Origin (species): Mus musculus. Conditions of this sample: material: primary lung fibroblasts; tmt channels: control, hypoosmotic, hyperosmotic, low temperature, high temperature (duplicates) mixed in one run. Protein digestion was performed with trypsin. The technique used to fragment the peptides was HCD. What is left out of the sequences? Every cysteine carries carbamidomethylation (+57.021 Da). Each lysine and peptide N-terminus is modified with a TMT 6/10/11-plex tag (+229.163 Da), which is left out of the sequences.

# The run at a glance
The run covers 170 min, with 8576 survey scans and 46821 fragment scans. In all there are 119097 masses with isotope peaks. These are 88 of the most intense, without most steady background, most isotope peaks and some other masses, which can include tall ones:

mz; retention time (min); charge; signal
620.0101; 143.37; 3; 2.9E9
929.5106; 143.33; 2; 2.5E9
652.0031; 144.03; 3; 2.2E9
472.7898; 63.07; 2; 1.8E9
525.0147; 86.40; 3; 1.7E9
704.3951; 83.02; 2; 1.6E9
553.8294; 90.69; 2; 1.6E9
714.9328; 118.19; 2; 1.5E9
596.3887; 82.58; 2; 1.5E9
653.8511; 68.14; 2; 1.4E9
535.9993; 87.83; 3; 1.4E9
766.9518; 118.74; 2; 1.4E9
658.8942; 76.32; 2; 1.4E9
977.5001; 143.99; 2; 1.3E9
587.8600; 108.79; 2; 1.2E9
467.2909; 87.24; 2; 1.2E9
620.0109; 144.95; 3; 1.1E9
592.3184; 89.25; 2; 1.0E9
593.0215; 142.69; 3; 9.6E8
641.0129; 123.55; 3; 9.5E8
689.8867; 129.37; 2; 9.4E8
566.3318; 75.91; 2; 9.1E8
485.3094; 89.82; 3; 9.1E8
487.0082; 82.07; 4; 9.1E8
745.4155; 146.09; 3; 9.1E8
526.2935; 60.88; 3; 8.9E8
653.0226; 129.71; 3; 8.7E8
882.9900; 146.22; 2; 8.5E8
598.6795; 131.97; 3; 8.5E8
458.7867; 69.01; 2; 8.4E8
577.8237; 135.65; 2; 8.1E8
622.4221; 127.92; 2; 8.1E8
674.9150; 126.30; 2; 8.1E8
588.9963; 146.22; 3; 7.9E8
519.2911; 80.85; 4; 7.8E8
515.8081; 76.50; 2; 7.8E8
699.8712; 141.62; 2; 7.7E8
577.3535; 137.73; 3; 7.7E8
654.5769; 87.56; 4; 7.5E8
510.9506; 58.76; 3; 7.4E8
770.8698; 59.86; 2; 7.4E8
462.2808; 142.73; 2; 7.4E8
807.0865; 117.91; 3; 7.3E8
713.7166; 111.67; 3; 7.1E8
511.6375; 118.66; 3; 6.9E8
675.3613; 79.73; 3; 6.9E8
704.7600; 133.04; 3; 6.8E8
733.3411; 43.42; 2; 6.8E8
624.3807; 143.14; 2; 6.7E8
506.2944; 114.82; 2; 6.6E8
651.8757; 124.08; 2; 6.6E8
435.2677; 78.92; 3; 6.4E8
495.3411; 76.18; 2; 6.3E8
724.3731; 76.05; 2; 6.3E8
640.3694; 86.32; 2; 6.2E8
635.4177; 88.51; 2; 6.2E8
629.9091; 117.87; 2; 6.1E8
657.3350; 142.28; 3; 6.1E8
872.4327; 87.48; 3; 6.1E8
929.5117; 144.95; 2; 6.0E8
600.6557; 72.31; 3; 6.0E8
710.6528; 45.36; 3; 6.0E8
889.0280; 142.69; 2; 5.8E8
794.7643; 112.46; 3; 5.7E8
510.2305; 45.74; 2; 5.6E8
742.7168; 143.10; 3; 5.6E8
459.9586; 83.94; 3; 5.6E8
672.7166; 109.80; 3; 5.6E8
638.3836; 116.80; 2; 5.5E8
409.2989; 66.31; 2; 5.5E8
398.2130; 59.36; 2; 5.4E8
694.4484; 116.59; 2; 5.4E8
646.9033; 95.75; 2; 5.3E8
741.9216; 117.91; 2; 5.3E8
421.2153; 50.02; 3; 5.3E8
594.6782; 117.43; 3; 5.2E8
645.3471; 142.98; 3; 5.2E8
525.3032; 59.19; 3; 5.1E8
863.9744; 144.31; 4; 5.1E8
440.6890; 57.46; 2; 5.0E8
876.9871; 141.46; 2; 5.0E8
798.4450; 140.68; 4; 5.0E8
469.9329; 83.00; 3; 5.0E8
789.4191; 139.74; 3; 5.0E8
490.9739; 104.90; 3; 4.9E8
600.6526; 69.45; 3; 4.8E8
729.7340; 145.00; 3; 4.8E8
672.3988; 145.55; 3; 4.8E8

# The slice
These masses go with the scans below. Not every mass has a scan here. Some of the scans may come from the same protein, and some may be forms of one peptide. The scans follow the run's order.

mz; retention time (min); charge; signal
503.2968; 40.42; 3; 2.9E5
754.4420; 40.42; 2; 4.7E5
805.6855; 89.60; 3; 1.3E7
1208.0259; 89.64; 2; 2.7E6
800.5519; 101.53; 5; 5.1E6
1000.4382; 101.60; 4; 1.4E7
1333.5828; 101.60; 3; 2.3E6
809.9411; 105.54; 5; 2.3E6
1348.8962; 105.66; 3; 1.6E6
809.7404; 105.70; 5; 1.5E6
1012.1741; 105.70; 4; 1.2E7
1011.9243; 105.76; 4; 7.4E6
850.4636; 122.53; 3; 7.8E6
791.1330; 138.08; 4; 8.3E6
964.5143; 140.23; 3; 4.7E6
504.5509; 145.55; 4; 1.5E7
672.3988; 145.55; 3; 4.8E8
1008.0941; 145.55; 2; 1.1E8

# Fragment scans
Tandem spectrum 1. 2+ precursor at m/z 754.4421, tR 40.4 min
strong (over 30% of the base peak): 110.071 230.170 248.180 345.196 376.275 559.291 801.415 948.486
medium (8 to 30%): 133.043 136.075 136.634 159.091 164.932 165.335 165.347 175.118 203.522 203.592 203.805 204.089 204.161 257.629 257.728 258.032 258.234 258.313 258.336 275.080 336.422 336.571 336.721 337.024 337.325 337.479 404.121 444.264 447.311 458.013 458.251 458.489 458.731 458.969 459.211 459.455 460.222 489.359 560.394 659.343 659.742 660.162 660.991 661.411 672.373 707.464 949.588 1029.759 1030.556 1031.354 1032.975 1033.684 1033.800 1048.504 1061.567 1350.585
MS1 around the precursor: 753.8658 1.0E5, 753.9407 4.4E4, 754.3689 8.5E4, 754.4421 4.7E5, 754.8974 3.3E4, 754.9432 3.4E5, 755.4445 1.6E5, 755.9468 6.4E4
Assignments: 376.275 (y(1)), 447.311 (y(2)), 560.394 (y(3)), 707.464 (y(4)), 949.588 (y(6)), 345.196 (b(1)), 444.264 (b(2)), 559.291 (b(3)), 672.373 (b(4)), 801.415 (b(5)), 948.486 (b(6)), 1061.567 (b(7)), 230.170 (intact tag)
Possible identities: {"DVDLEFLAK": "99%"}

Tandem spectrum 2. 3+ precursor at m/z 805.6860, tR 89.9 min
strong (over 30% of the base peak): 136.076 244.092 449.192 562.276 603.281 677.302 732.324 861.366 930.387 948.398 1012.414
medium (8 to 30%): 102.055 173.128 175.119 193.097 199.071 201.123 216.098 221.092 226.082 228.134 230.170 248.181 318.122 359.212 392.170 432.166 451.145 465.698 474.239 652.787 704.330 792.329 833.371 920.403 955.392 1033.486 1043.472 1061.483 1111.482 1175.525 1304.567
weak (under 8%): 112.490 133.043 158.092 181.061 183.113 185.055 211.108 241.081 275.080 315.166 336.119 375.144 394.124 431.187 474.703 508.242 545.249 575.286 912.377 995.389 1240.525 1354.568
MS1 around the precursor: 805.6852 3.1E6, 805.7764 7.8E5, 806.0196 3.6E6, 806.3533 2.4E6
Assignments: 175.119 (y(1)), 392.170 (y(3)), 449.192 (y(4)), 562.276 (y(5)), 677.302 (y(6)), 792.329 (y(7)), 955.392 (y(8)), 1012.414 (y(9)), 1111.482 (y(10)), 1240.525 (y(11)), 1354.568 (y(12)), 359.212 (b(1)), 474.239 (b(2)), 603.281 (b(3)), 732.324 (b(4)), 861.366 (b(5)), 948.398 (b(6)), 1061.483 (b(7)), 1175.525 (b(8)), 1304.567 (b(9)), 158.092 (y(1)-NH3), 318.122 (y(2)-NH3), 375.144 (y(3)-NH3), 432.166 (y(4)-NH3), 545.249 (y(5)-NH3), 995.389 (y(9)-NH3), 930.387 (b(6)-H2O), 1043.472 (b(7)-H2O), 575.286 (a(3)), 704.330 (a(4)), 833.371 (a(5)), 920.403 (a(6)), 1033.486 (a(7)), 173.128 (int SL-CO), 183.113 (int SL-H2O), 193.097 (int GY-CO), 201.123 (int SL), 216.098 (int NE-CO), 221.092 (int GY), 226.082 (int NE-H2O), 228.134 (int LN), 244.092 (int NE), 275.080 (int GGC), 315.166 (int SLN), 336.119 (int GYD), 394.124 (int YDD), 451.145 (int GYDD), 102.055 (Imm-E), 133.043 (Imm-C(cam)), 136.076 (Imm-Y), 230.170 (intact tag)
Possible identities: {"EDEEESLNEVGYDDIGGCR": "99%"}

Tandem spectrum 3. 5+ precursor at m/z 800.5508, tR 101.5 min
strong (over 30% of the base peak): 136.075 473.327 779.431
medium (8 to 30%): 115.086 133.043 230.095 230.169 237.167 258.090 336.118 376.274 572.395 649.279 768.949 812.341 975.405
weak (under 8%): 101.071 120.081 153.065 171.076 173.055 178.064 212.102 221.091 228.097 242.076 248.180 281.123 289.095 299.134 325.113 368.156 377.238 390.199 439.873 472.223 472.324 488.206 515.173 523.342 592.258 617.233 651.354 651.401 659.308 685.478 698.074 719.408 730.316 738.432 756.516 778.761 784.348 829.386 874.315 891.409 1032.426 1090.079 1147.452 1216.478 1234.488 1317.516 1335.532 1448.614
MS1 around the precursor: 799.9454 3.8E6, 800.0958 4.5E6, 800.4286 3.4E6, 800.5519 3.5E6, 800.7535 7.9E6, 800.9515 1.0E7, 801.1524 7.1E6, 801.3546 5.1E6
Assignments: 376.274 (y(1)), 473.327 (y(2)), 237.167 (y(2)^2), 572.395 (y(3)), 685.478 (y(4)), 756.516 (y(5)), 651.354 (y(11)^2), 390.199 (b(1)), 592.258 (b(3)), 649.279 (b(4)), 812.341 (b(5)), 975.405 (b(6)), 1032.426 (b(7)), 1147.452 (b(8)), 1234.488 (b(9)), 1335.532 (b(10)), 1448.614 (b(11)), 1216.478 (b(9)-H2O), 1317.516 (b(10)-H2O), 784.348 (a(5)), 173.055 (int DG), 212.102 (int PGG), 221.091 (int GY), 230.095 (int PC-CO), 258.090 (int PC), 289.095 (int CQ), 299.134 (int PGGS), 336.118 (int DGY), 515.173 (int PCPC), 101.071 (Imm-Q), 133.043 (Imm-C(cam)), 136.075 (Imm-Y), 230.169 (intact tag)
Possible identities: {"CSDGYYGDSTLGTSSDCQPCPCPGGSSCAIVPK": "99%"}

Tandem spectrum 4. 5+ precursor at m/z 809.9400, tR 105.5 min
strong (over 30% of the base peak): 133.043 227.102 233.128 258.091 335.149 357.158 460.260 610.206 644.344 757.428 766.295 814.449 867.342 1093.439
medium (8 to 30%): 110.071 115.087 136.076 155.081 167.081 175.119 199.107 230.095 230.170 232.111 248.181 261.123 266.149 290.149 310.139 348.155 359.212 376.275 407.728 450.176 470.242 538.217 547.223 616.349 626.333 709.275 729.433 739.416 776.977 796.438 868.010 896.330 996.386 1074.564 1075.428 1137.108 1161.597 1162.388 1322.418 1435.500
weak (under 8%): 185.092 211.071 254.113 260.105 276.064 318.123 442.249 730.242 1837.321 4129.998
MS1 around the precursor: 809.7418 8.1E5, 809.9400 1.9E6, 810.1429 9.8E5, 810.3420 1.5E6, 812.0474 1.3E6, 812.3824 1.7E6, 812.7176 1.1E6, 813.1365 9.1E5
Assignments: 175.119 (y(1)), 335.149 (y(2)), 450.176 (y(3)), 610.206 (y(4)), 709.275 (y(5)), 766.295 (y(6)), 867.342 (y(7)), 996.386 (y(8)), 1093.439 (y(9)), 547.223 (y(9)^2), 359.212 (b(1)), 460.260 (b(2)), 644.344 (b(4)), 757.428 (b(5)), 814.449 (b(6)), 1074.564 (b(8)), 1161.597 (b(9)), 318.123 (y(2)-NH3), 1075.428 (y(9)-H2O), 538.217 (y(9)-H2O^2), 442.249 (b(2)-H2O), 626.333 (b(4)-H2O), 739.416 (b(5)-H2O), 796.438 (b(6)-H2O), 616.349 (a(4)), 729.433 (a(5)), 155.081 (int GP), 167.081 (int PS-H2O), 185.092 (int PS), 199.107 (int TP), 227.102 (int PE), 230.095 (int PC-CO), 232.111 (int CV-CO), 233.128 (int PY-CO), 258.091 (int PC), 260.105 (int CV), 261.123 (int PY), 276.064 (int CN[+0.9840]), 348.155 (int PYS), 357.158 (int PCV), 470.242 (int PCVL), 110.071 (Imm-H), 133.043 (Imm-C(cam)), 136.076 (Imm-Y), 230.170 (intact tag)
Possible identities: {"ETPSLGPYSPCVLCTCN[+0.9840]GHSETCDPETGVCDCR": "45%", "ETPSLGPYSPCVLCTCNGHSETCDPETGVCDCR selected as M+1": "40%"}
The 1 Da shift has two readings: isotope or deamidation.

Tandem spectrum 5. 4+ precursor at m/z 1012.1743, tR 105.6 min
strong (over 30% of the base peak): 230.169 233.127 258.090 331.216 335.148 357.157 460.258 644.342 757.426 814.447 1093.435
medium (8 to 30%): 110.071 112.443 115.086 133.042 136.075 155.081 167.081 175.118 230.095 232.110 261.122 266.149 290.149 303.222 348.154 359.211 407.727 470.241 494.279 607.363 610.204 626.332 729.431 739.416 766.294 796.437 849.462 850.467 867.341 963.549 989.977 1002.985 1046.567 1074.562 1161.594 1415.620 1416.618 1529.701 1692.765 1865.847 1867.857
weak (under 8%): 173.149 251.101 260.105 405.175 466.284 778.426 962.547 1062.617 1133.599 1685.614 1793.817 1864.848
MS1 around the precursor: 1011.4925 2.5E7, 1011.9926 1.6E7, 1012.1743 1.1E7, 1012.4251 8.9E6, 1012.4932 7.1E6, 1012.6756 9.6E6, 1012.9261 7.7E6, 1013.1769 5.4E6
Assignments: 175.118 (y(1)), 335.148 (y(2)), 610.204 (y(4)), 766.294 (y(6)), 867.341 (y(7)), 1093.435 (y(9)), 1685.614 (y(14)), 359.211 (b(1)), 460.258 (b(2)), 644.342 (b(4)), 757.426 (b(5)), 814.447 (b(6)), 1074.562 (b(8)), 1161.594 (b(9)), 626.332 (b(4)-H2O), 739.416 (b(5)-H2O), 796.437 (b(6)-H2O), 331.216 (a(1)), 729.431 (a(5)), 1046.567 (a(8)), 1133.599 (a(9)), 155.081 (int GP), 230.095 (int PC-CO), 232.110 (int CV-CO), 233.127 (int PY-CO), 251.101 (int YS), 258.090 (int PC), 260.105 (int CV), 261.122 (int PY), 348.154 (int PYS), 357.157 (int PCV), 405.175 (int GPYS), 470.241 (int PCVL), 110.071 (Imm-H), 133.042 (Imm-C(cam)), 136.075 (Imm-Y), 230.169 (intact tag)
Possible identities: {"ETPSLGPYSPCVLCTCNGHSETCDPETGVCDCR selected as M+1": "70%", "ETPSLGPYSPCVLCTCN[+0.9840]GHSETCDPETGVCDCR": "20%"}
The 1 Da shift has two readings: isotope or deamidation.

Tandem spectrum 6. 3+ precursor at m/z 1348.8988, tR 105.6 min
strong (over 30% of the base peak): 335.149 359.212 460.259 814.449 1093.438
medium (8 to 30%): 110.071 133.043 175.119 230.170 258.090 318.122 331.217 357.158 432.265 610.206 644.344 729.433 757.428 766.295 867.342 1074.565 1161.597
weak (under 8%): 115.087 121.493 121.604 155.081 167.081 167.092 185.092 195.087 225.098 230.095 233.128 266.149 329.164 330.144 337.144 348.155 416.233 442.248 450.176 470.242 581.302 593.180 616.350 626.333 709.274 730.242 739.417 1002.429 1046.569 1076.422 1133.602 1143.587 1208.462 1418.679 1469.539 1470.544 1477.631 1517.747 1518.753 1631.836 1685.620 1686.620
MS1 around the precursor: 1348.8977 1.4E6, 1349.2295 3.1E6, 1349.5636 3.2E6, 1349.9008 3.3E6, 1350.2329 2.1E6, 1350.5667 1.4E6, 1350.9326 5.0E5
Assignments: 175.119 (y(1)), 335.149 (y(2)), 450.176 (y(3)), 610.206 (y(4)), 709.274 (y(5)), 766.295 (y(6)), 867.342 (y(7)), 1093.438 (y(9)), 1208.462 (y(10)), 1469.539 (y(12)), 1685.620 (y(14)), 359.212 (b(1)), 460.259 (b(2)), 644.344 (b(4)), 757.428 (b(5)), 814.449 (b(6)), 1074.565 (b(8)), 1161.597 (b(9)), 1418.679 (b(11)), 1517.747 (b(12)), 318.122 (y(2)-NH3), 593.180 (y(4)-NH3), 442.248 (b(2)-H2O), 626.333 (b(4)-H2O), 739.417 (b(5)-H2O), 1143.587 (b(9)-H2O), 331.217 (a(1)), 432.265 (a(2)), 616.350 (a(4)), 729.433 (a(5)), 1046.569 (a(8)), 1133.602 (a(9)), 155.081 (int GP), 167.081 (int PS-H2O), 167.092 (int GH-CO), 185.092 (int PS), 195.087 (int GH), 225.098 (int HS), 230.095 (int PC-CO), 258.090 (int PC), 330.144 (int PYS-H2O), 348.155 (int PYS), 357.158 (int PCV), 470.242 (int PCVL), 110.071 (Imm-H), 133.043 (Imm-C(cam)), 230.170 (intact tag), 1470.544 (y(12)+i), 1518.753 (b(12)+i), 1686.620 (y(14)+i)
Possible identities: {"ETPSLGPYSPCVLCTCNGHSETCDPETGVCDCR": "99%"}

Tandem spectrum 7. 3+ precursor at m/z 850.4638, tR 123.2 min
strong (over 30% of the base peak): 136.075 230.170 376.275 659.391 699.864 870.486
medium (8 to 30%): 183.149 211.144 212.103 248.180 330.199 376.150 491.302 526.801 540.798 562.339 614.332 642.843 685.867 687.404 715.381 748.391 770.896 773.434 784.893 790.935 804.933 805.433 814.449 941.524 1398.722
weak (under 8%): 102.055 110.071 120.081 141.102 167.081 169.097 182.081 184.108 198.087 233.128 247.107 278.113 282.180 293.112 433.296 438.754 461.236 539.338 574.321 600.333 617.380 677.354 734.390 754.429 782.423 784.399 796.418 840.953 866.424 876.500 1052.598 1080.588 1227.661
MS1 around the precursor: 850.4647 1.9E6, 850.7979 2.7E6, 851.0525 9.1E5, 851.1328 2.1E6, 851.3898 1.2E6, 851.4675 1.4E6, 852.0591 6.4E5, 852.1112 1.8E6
Assignments: 376.275 (y(1)), 491.302 (y(2)), 562.339 (y(3)), 659.391 (y(4)), 330.199 (y(4)^2), 773.434 (y(5)), 870.486 (y(6)), 941.524 (y(7)), 876.500 (b(3)), 438.754 (b(3)^2), 1080.588 (b(5)), 540.798 (b(5)^2), 1227.661 (b(6)), 614.332 (b(6)^2), 642.843 (b(7)^2), 1398.722 (b(8)), 699.864 (b(8)^2), 748.391 (b(9)^2), 804.933 (b(10)^2), 796.418 (b(10)-NH3^2), 1052.598 (a(5)), 141.102 (int AP-CO), 169.097 (int AP), 183.149 (int PL-CO), 184.108 (int NP-CO), 211.144 (int PL), 212.103 (int NP), 282.180 (int PLA), 102.055 (Imm-E), 120.081 (Imm-F), 230.170 (intact tag), 805.433 (b(10)^2+i)
Possible identities: {"CKEGFFGNPLAPNPADK": "99%"}

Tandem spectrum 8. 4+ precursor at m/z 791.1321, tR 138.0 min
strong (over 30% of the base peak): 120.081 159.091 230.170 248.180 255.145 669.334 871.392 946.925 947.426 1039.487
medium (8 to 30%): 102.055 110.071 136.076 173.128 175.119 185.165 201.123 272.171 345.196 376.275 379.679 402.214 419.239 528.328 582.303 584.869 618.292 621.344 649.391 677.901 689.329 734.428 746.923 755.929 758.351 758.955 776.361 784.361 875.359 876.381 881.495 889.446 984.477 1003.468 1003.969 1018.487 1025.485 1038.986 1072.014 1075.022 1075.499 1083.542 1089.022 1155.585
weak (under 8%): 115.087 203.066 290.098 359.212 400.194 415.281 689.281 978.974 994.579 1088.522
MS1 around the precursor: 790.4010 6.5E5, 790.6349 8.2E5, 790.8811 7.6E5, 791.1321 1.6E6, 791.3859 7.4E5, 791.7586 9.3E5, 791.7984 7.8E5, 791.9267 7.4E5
Assignments: 175.119 (y(1)), 272.171 (y(2)), 419.239 (y(3)), 582.303 (y(4)), 669.334 (y(5)), 784.361 (y(6)), 871.392 (y(7)), 984.477 (y(8)), 1083.542 (y(9)), 345.196 (b(1)), 402.214 (b(2)), 618.292 (b(4)), 689.329 (b(5)), 776.361 (b(6)), 889.446 (b(7)), 1018.487 (b(8)), 946.925 (b(15)^2), 1003.468 (b(16)^2), 1038.986 (b(17)^2), 1088.522 (b(18)^2), 255.145 (y(2)-NH3), 758.351 (b(6)-H2O), 173.128 (int SL-CO), 201.123 (int SL), 203.066 (int SD), 290.098 (int SSD), 400.194 (int DRQ), 102.055 (Imm-E), 120.081 (Imm-F), 136.076 (Imm-Y), 159.091 (Imm-W), 230.170 (intact tag), 947.426 (b(15)^2+i), 1003.969 (b(16)^2+i), 1039.487 (b(17)^2+i), 1089.022 (b(18)^2+i)
Possible identities: {"DGSEASLEWSSDRQDIAVISDSYFPR selected as M+2": "99%"}

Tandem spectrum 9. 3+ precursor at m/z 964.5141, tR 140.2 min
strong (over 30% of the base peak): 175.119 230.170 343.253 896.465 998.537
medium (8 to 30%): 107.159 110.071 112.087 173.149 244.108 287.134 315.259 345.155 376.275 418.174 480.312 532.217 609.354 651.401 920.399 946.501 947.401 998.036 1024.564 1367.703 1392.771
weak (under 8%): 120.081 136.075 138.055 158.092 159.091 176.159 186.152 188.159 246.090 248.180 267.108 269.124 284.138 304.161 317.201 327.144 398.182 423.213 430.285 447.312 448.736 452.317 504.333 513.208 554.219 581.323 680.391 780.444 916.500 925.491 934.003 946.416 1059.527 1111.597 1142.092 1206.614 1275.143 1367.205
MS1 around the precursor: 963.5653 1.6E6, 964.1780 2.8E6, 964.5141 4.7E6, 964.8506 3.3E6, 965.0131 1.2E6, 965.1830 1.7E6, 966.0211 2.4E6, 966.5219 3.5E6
Assignments: 376.275 (y(1)), 504.333 (y(2)), 651.401 (y(3)), 780.444 (y(4)), 1024.564 (y(6)), 1111.597 (y(7)), 1392.771 (y(10)), 916.500 (y(13)^2), 998.036 (y(14)^2), 343.253 (b(1)), 480.312 (b(2)), 609.354 (b(3)), 680.391 (b(4)), 896.465 (b(6)), 448.736 (b(6)^2), 1059.527 (b(7)), 315.259 (a(1)), 452.317 (a(2)), 110.071 (Imm-H), 112.087 (Imm-R-NH3), 120.081 (Imm-F), 136.075 (Imm-Y), 159.091 (Imm-W), 230.170 (intact tag), 998.537 (y(14)^2+i)
Possible identities: {"LHEATDYPWRPALSPFEFQK selected as M+1": "99%"}

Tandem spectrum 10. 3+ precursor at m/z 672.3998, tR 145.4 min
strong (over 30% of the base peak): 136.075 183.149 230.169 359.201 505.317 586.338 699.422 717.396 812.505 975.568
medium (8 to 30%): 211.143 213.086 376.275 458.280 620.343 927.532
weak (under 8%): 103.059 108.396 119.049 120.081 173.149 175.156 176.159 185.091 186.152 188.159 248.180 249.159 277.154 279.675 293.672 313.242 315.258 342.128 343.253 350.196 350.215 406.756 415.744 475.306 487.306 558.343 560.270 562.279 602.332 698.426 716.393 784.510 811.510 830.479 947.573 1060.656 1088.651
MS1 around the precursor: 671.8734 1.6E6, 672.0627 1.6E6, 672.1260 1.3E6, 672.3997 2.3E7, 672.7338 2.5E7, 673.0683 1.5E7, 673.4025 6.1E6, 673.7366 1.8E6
Assignments: 376.275 (y(1)), 505.317 (y(2)), 620.343 (y(3)), 717.396 (y(4)), 359.201 (y(4)^2), 830.479 (y(5)), 415.744 (y(5)^2), 927.532 (y(6)), 343.253 (b(1)), 458.280 (b(2)), 586.338 (b(3)), 699.422 (b(4)), 812.505 (b(5)), 975.568 (b(6)), 1088.651 (b(7)), 487.306 (y(2)-H2O), 602.332 (y(3)-H2O), 350.196 (y(4)-H2O^2), 315.258 (a(1)), 558.343 (a(3)), 784.510 (a(5)), 947.573 (a(6)), 1060.656 (a(7)), 183.149 (int IP-CO), 185.091 (int PD-CO), 211.143 (int IP), 213.086 (int PD), 249.159 (int IY-CO), 277.154 (int IY), 342.128 (int PDE), 136.075 (Imm-Y), 230.169 (intact tag)
Possible identities: {"LDQLIYIPLPDEK": "99%"}

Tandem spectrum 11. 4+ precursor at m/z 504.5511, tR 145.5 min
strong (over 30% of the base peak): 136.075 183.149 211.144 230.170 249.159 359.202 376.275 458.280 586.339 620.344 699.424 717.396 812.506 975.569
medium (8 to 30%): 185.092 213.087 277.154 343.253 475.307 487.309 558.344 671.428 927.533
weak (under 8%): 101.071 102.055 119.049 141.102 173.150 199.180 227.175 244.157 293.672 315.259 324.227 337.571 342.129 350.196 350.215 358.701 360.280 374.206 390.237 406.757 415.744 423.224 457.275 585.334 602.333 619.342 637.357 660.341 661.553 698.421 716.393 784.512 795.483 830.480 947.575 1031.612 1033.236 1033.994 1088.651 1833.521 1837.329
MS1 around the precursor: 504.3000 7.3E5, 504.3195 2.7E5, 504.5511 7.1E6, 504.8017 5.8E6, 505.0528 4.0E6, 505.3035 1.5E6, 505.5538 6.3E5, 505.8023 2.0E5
Same neutral mass as scan 10, in a different charge state and at about the same time. Recurring here: scan 10's b(7), y(1), y(3), y(4), y(4)^2, y(5), y(5)^2 and y(6).
Assignments: 376.275 (y(1)), 620.344 (y(3)), 717.396 (y(4)), 359.202 (y(4)^2), 830.480 (y(5)), 415.744 (y(5)^2), 927.533 (y(6)), 343.253 (b(1)), 458.280 (b(2)), 586.339 (b(3)), 699.424 (b(4)), 812.506 (b(5)), 975.569 (b(6)), 1088.651 (b(7)), 487.309 (y(2)-H2O), 244.157 (y(2)-H2O^2), 602.333 (y(3)-H2O), 350.196 (y(4)-H2O^2), 795.483 (b(5)-NH3), 315.259 (a(1)), 558.344 (a(3)), 671.428 (a(4)), 784.512 (a(5)), 947.575 (a(6)), 183.149 (int IP-CO), 185.092 (int PD-CO), 199.180 (int LI-CO), 211.144 (int IP), 213.087 (int PD), 227.175 (int LI), 249.159 (int IY-CO), 277.154 (int IY), 324.227 (int IPL), 342.129 (int PDE), 374.206 (int YIP), 390.237 (int LIY), 423.224 (int PLPD), 101.071 (Imm-Q), 102.055 (Imm-E), 136.075 (Imm-Y), 230.170 (intact tag)
Possible identities: {"LDQLIYIPLPDEK": "99%"}

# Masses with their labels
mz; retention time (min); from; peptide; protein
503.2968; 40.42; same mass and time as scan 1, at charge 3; DVDLEFLAK; Vcp
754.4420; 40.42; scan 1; DVDLEFLAK; Vcp
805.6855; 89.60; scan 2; EDEEESLNEVGYDDIGGCR; Vcp
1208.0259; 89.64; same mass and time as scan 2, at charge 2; EDEEESLNEVGYDDIGGCR; Vcp
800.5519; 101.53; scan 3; CSDGYYGDSTLGTSSDCQPCPCPGGSSCAIVPK; Lamc1
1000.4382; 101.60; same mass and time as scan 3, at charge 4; CSDGYYGDSTLGTSSDCQPCPCPGGSSCAIVPK; Lamc1
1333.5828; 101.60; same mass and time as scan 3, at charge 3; CSDGYYGDSTLGTSSDCQPCPCPGGSSCAIVPK; Lamc1
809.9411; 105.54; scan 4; ETPSLGPYSPCVLCTCN[+0.9840]GHSETCDPETGVCDCR (uncertain); Lamc1
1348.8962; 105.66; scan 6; ETPSLGPYSPCVLCTCNGHSETCDPETGVCDCR; Lamc1
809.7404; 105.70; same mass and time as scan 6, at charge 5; ETPSLGPYSPCVLCTCNGHSETCDPETGVCDCR; Lamc1
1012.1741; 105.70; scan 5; ETPSLGPYSPCVLCTCNGHSETCDPETGVCDCR selected as M+1 (uncertain); Lamc1
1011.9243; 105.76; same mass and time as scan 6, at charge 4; ETPSLGPYSPCVLCTCNGHSETCDPETGVCDCR; Lamc1
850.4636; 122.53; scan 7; CKEGFFGNPLAPNPADK; Lamc1
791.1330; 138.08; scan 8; DGSEASLEWSSDRQDIAVISDSYFPR selected as M+2; Lamc1
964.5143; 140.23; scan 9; LHEATDYPWRPALSPFEFQK selected as M+1; Lamc1
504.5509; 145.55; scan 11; LDQLIYIPLPDEK; Vcp
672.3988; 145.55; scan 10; LDQLIYIPLPDEK; Vcp
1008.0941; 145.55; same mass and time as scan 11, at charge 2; LDQLIYIPLPDEK; Vcp

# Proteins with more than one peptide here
- Scans 1, 2, 10 and 11: 3 peptides of Transitional endoplasmic reticulum ATPase (Vcp, Q01853). These scans cover residues 192-210, 639-651 and 669-677 of its 806 residues.
- Scans 3, 4, 5, 6, 7, 8 and 9: 5 peptides of Laminin subunit gamma-1 (Lamc1, P02468). These scans cover residues 530-555, 625-644, 709-741, 752-784 and 862-878 of its 1607 residues.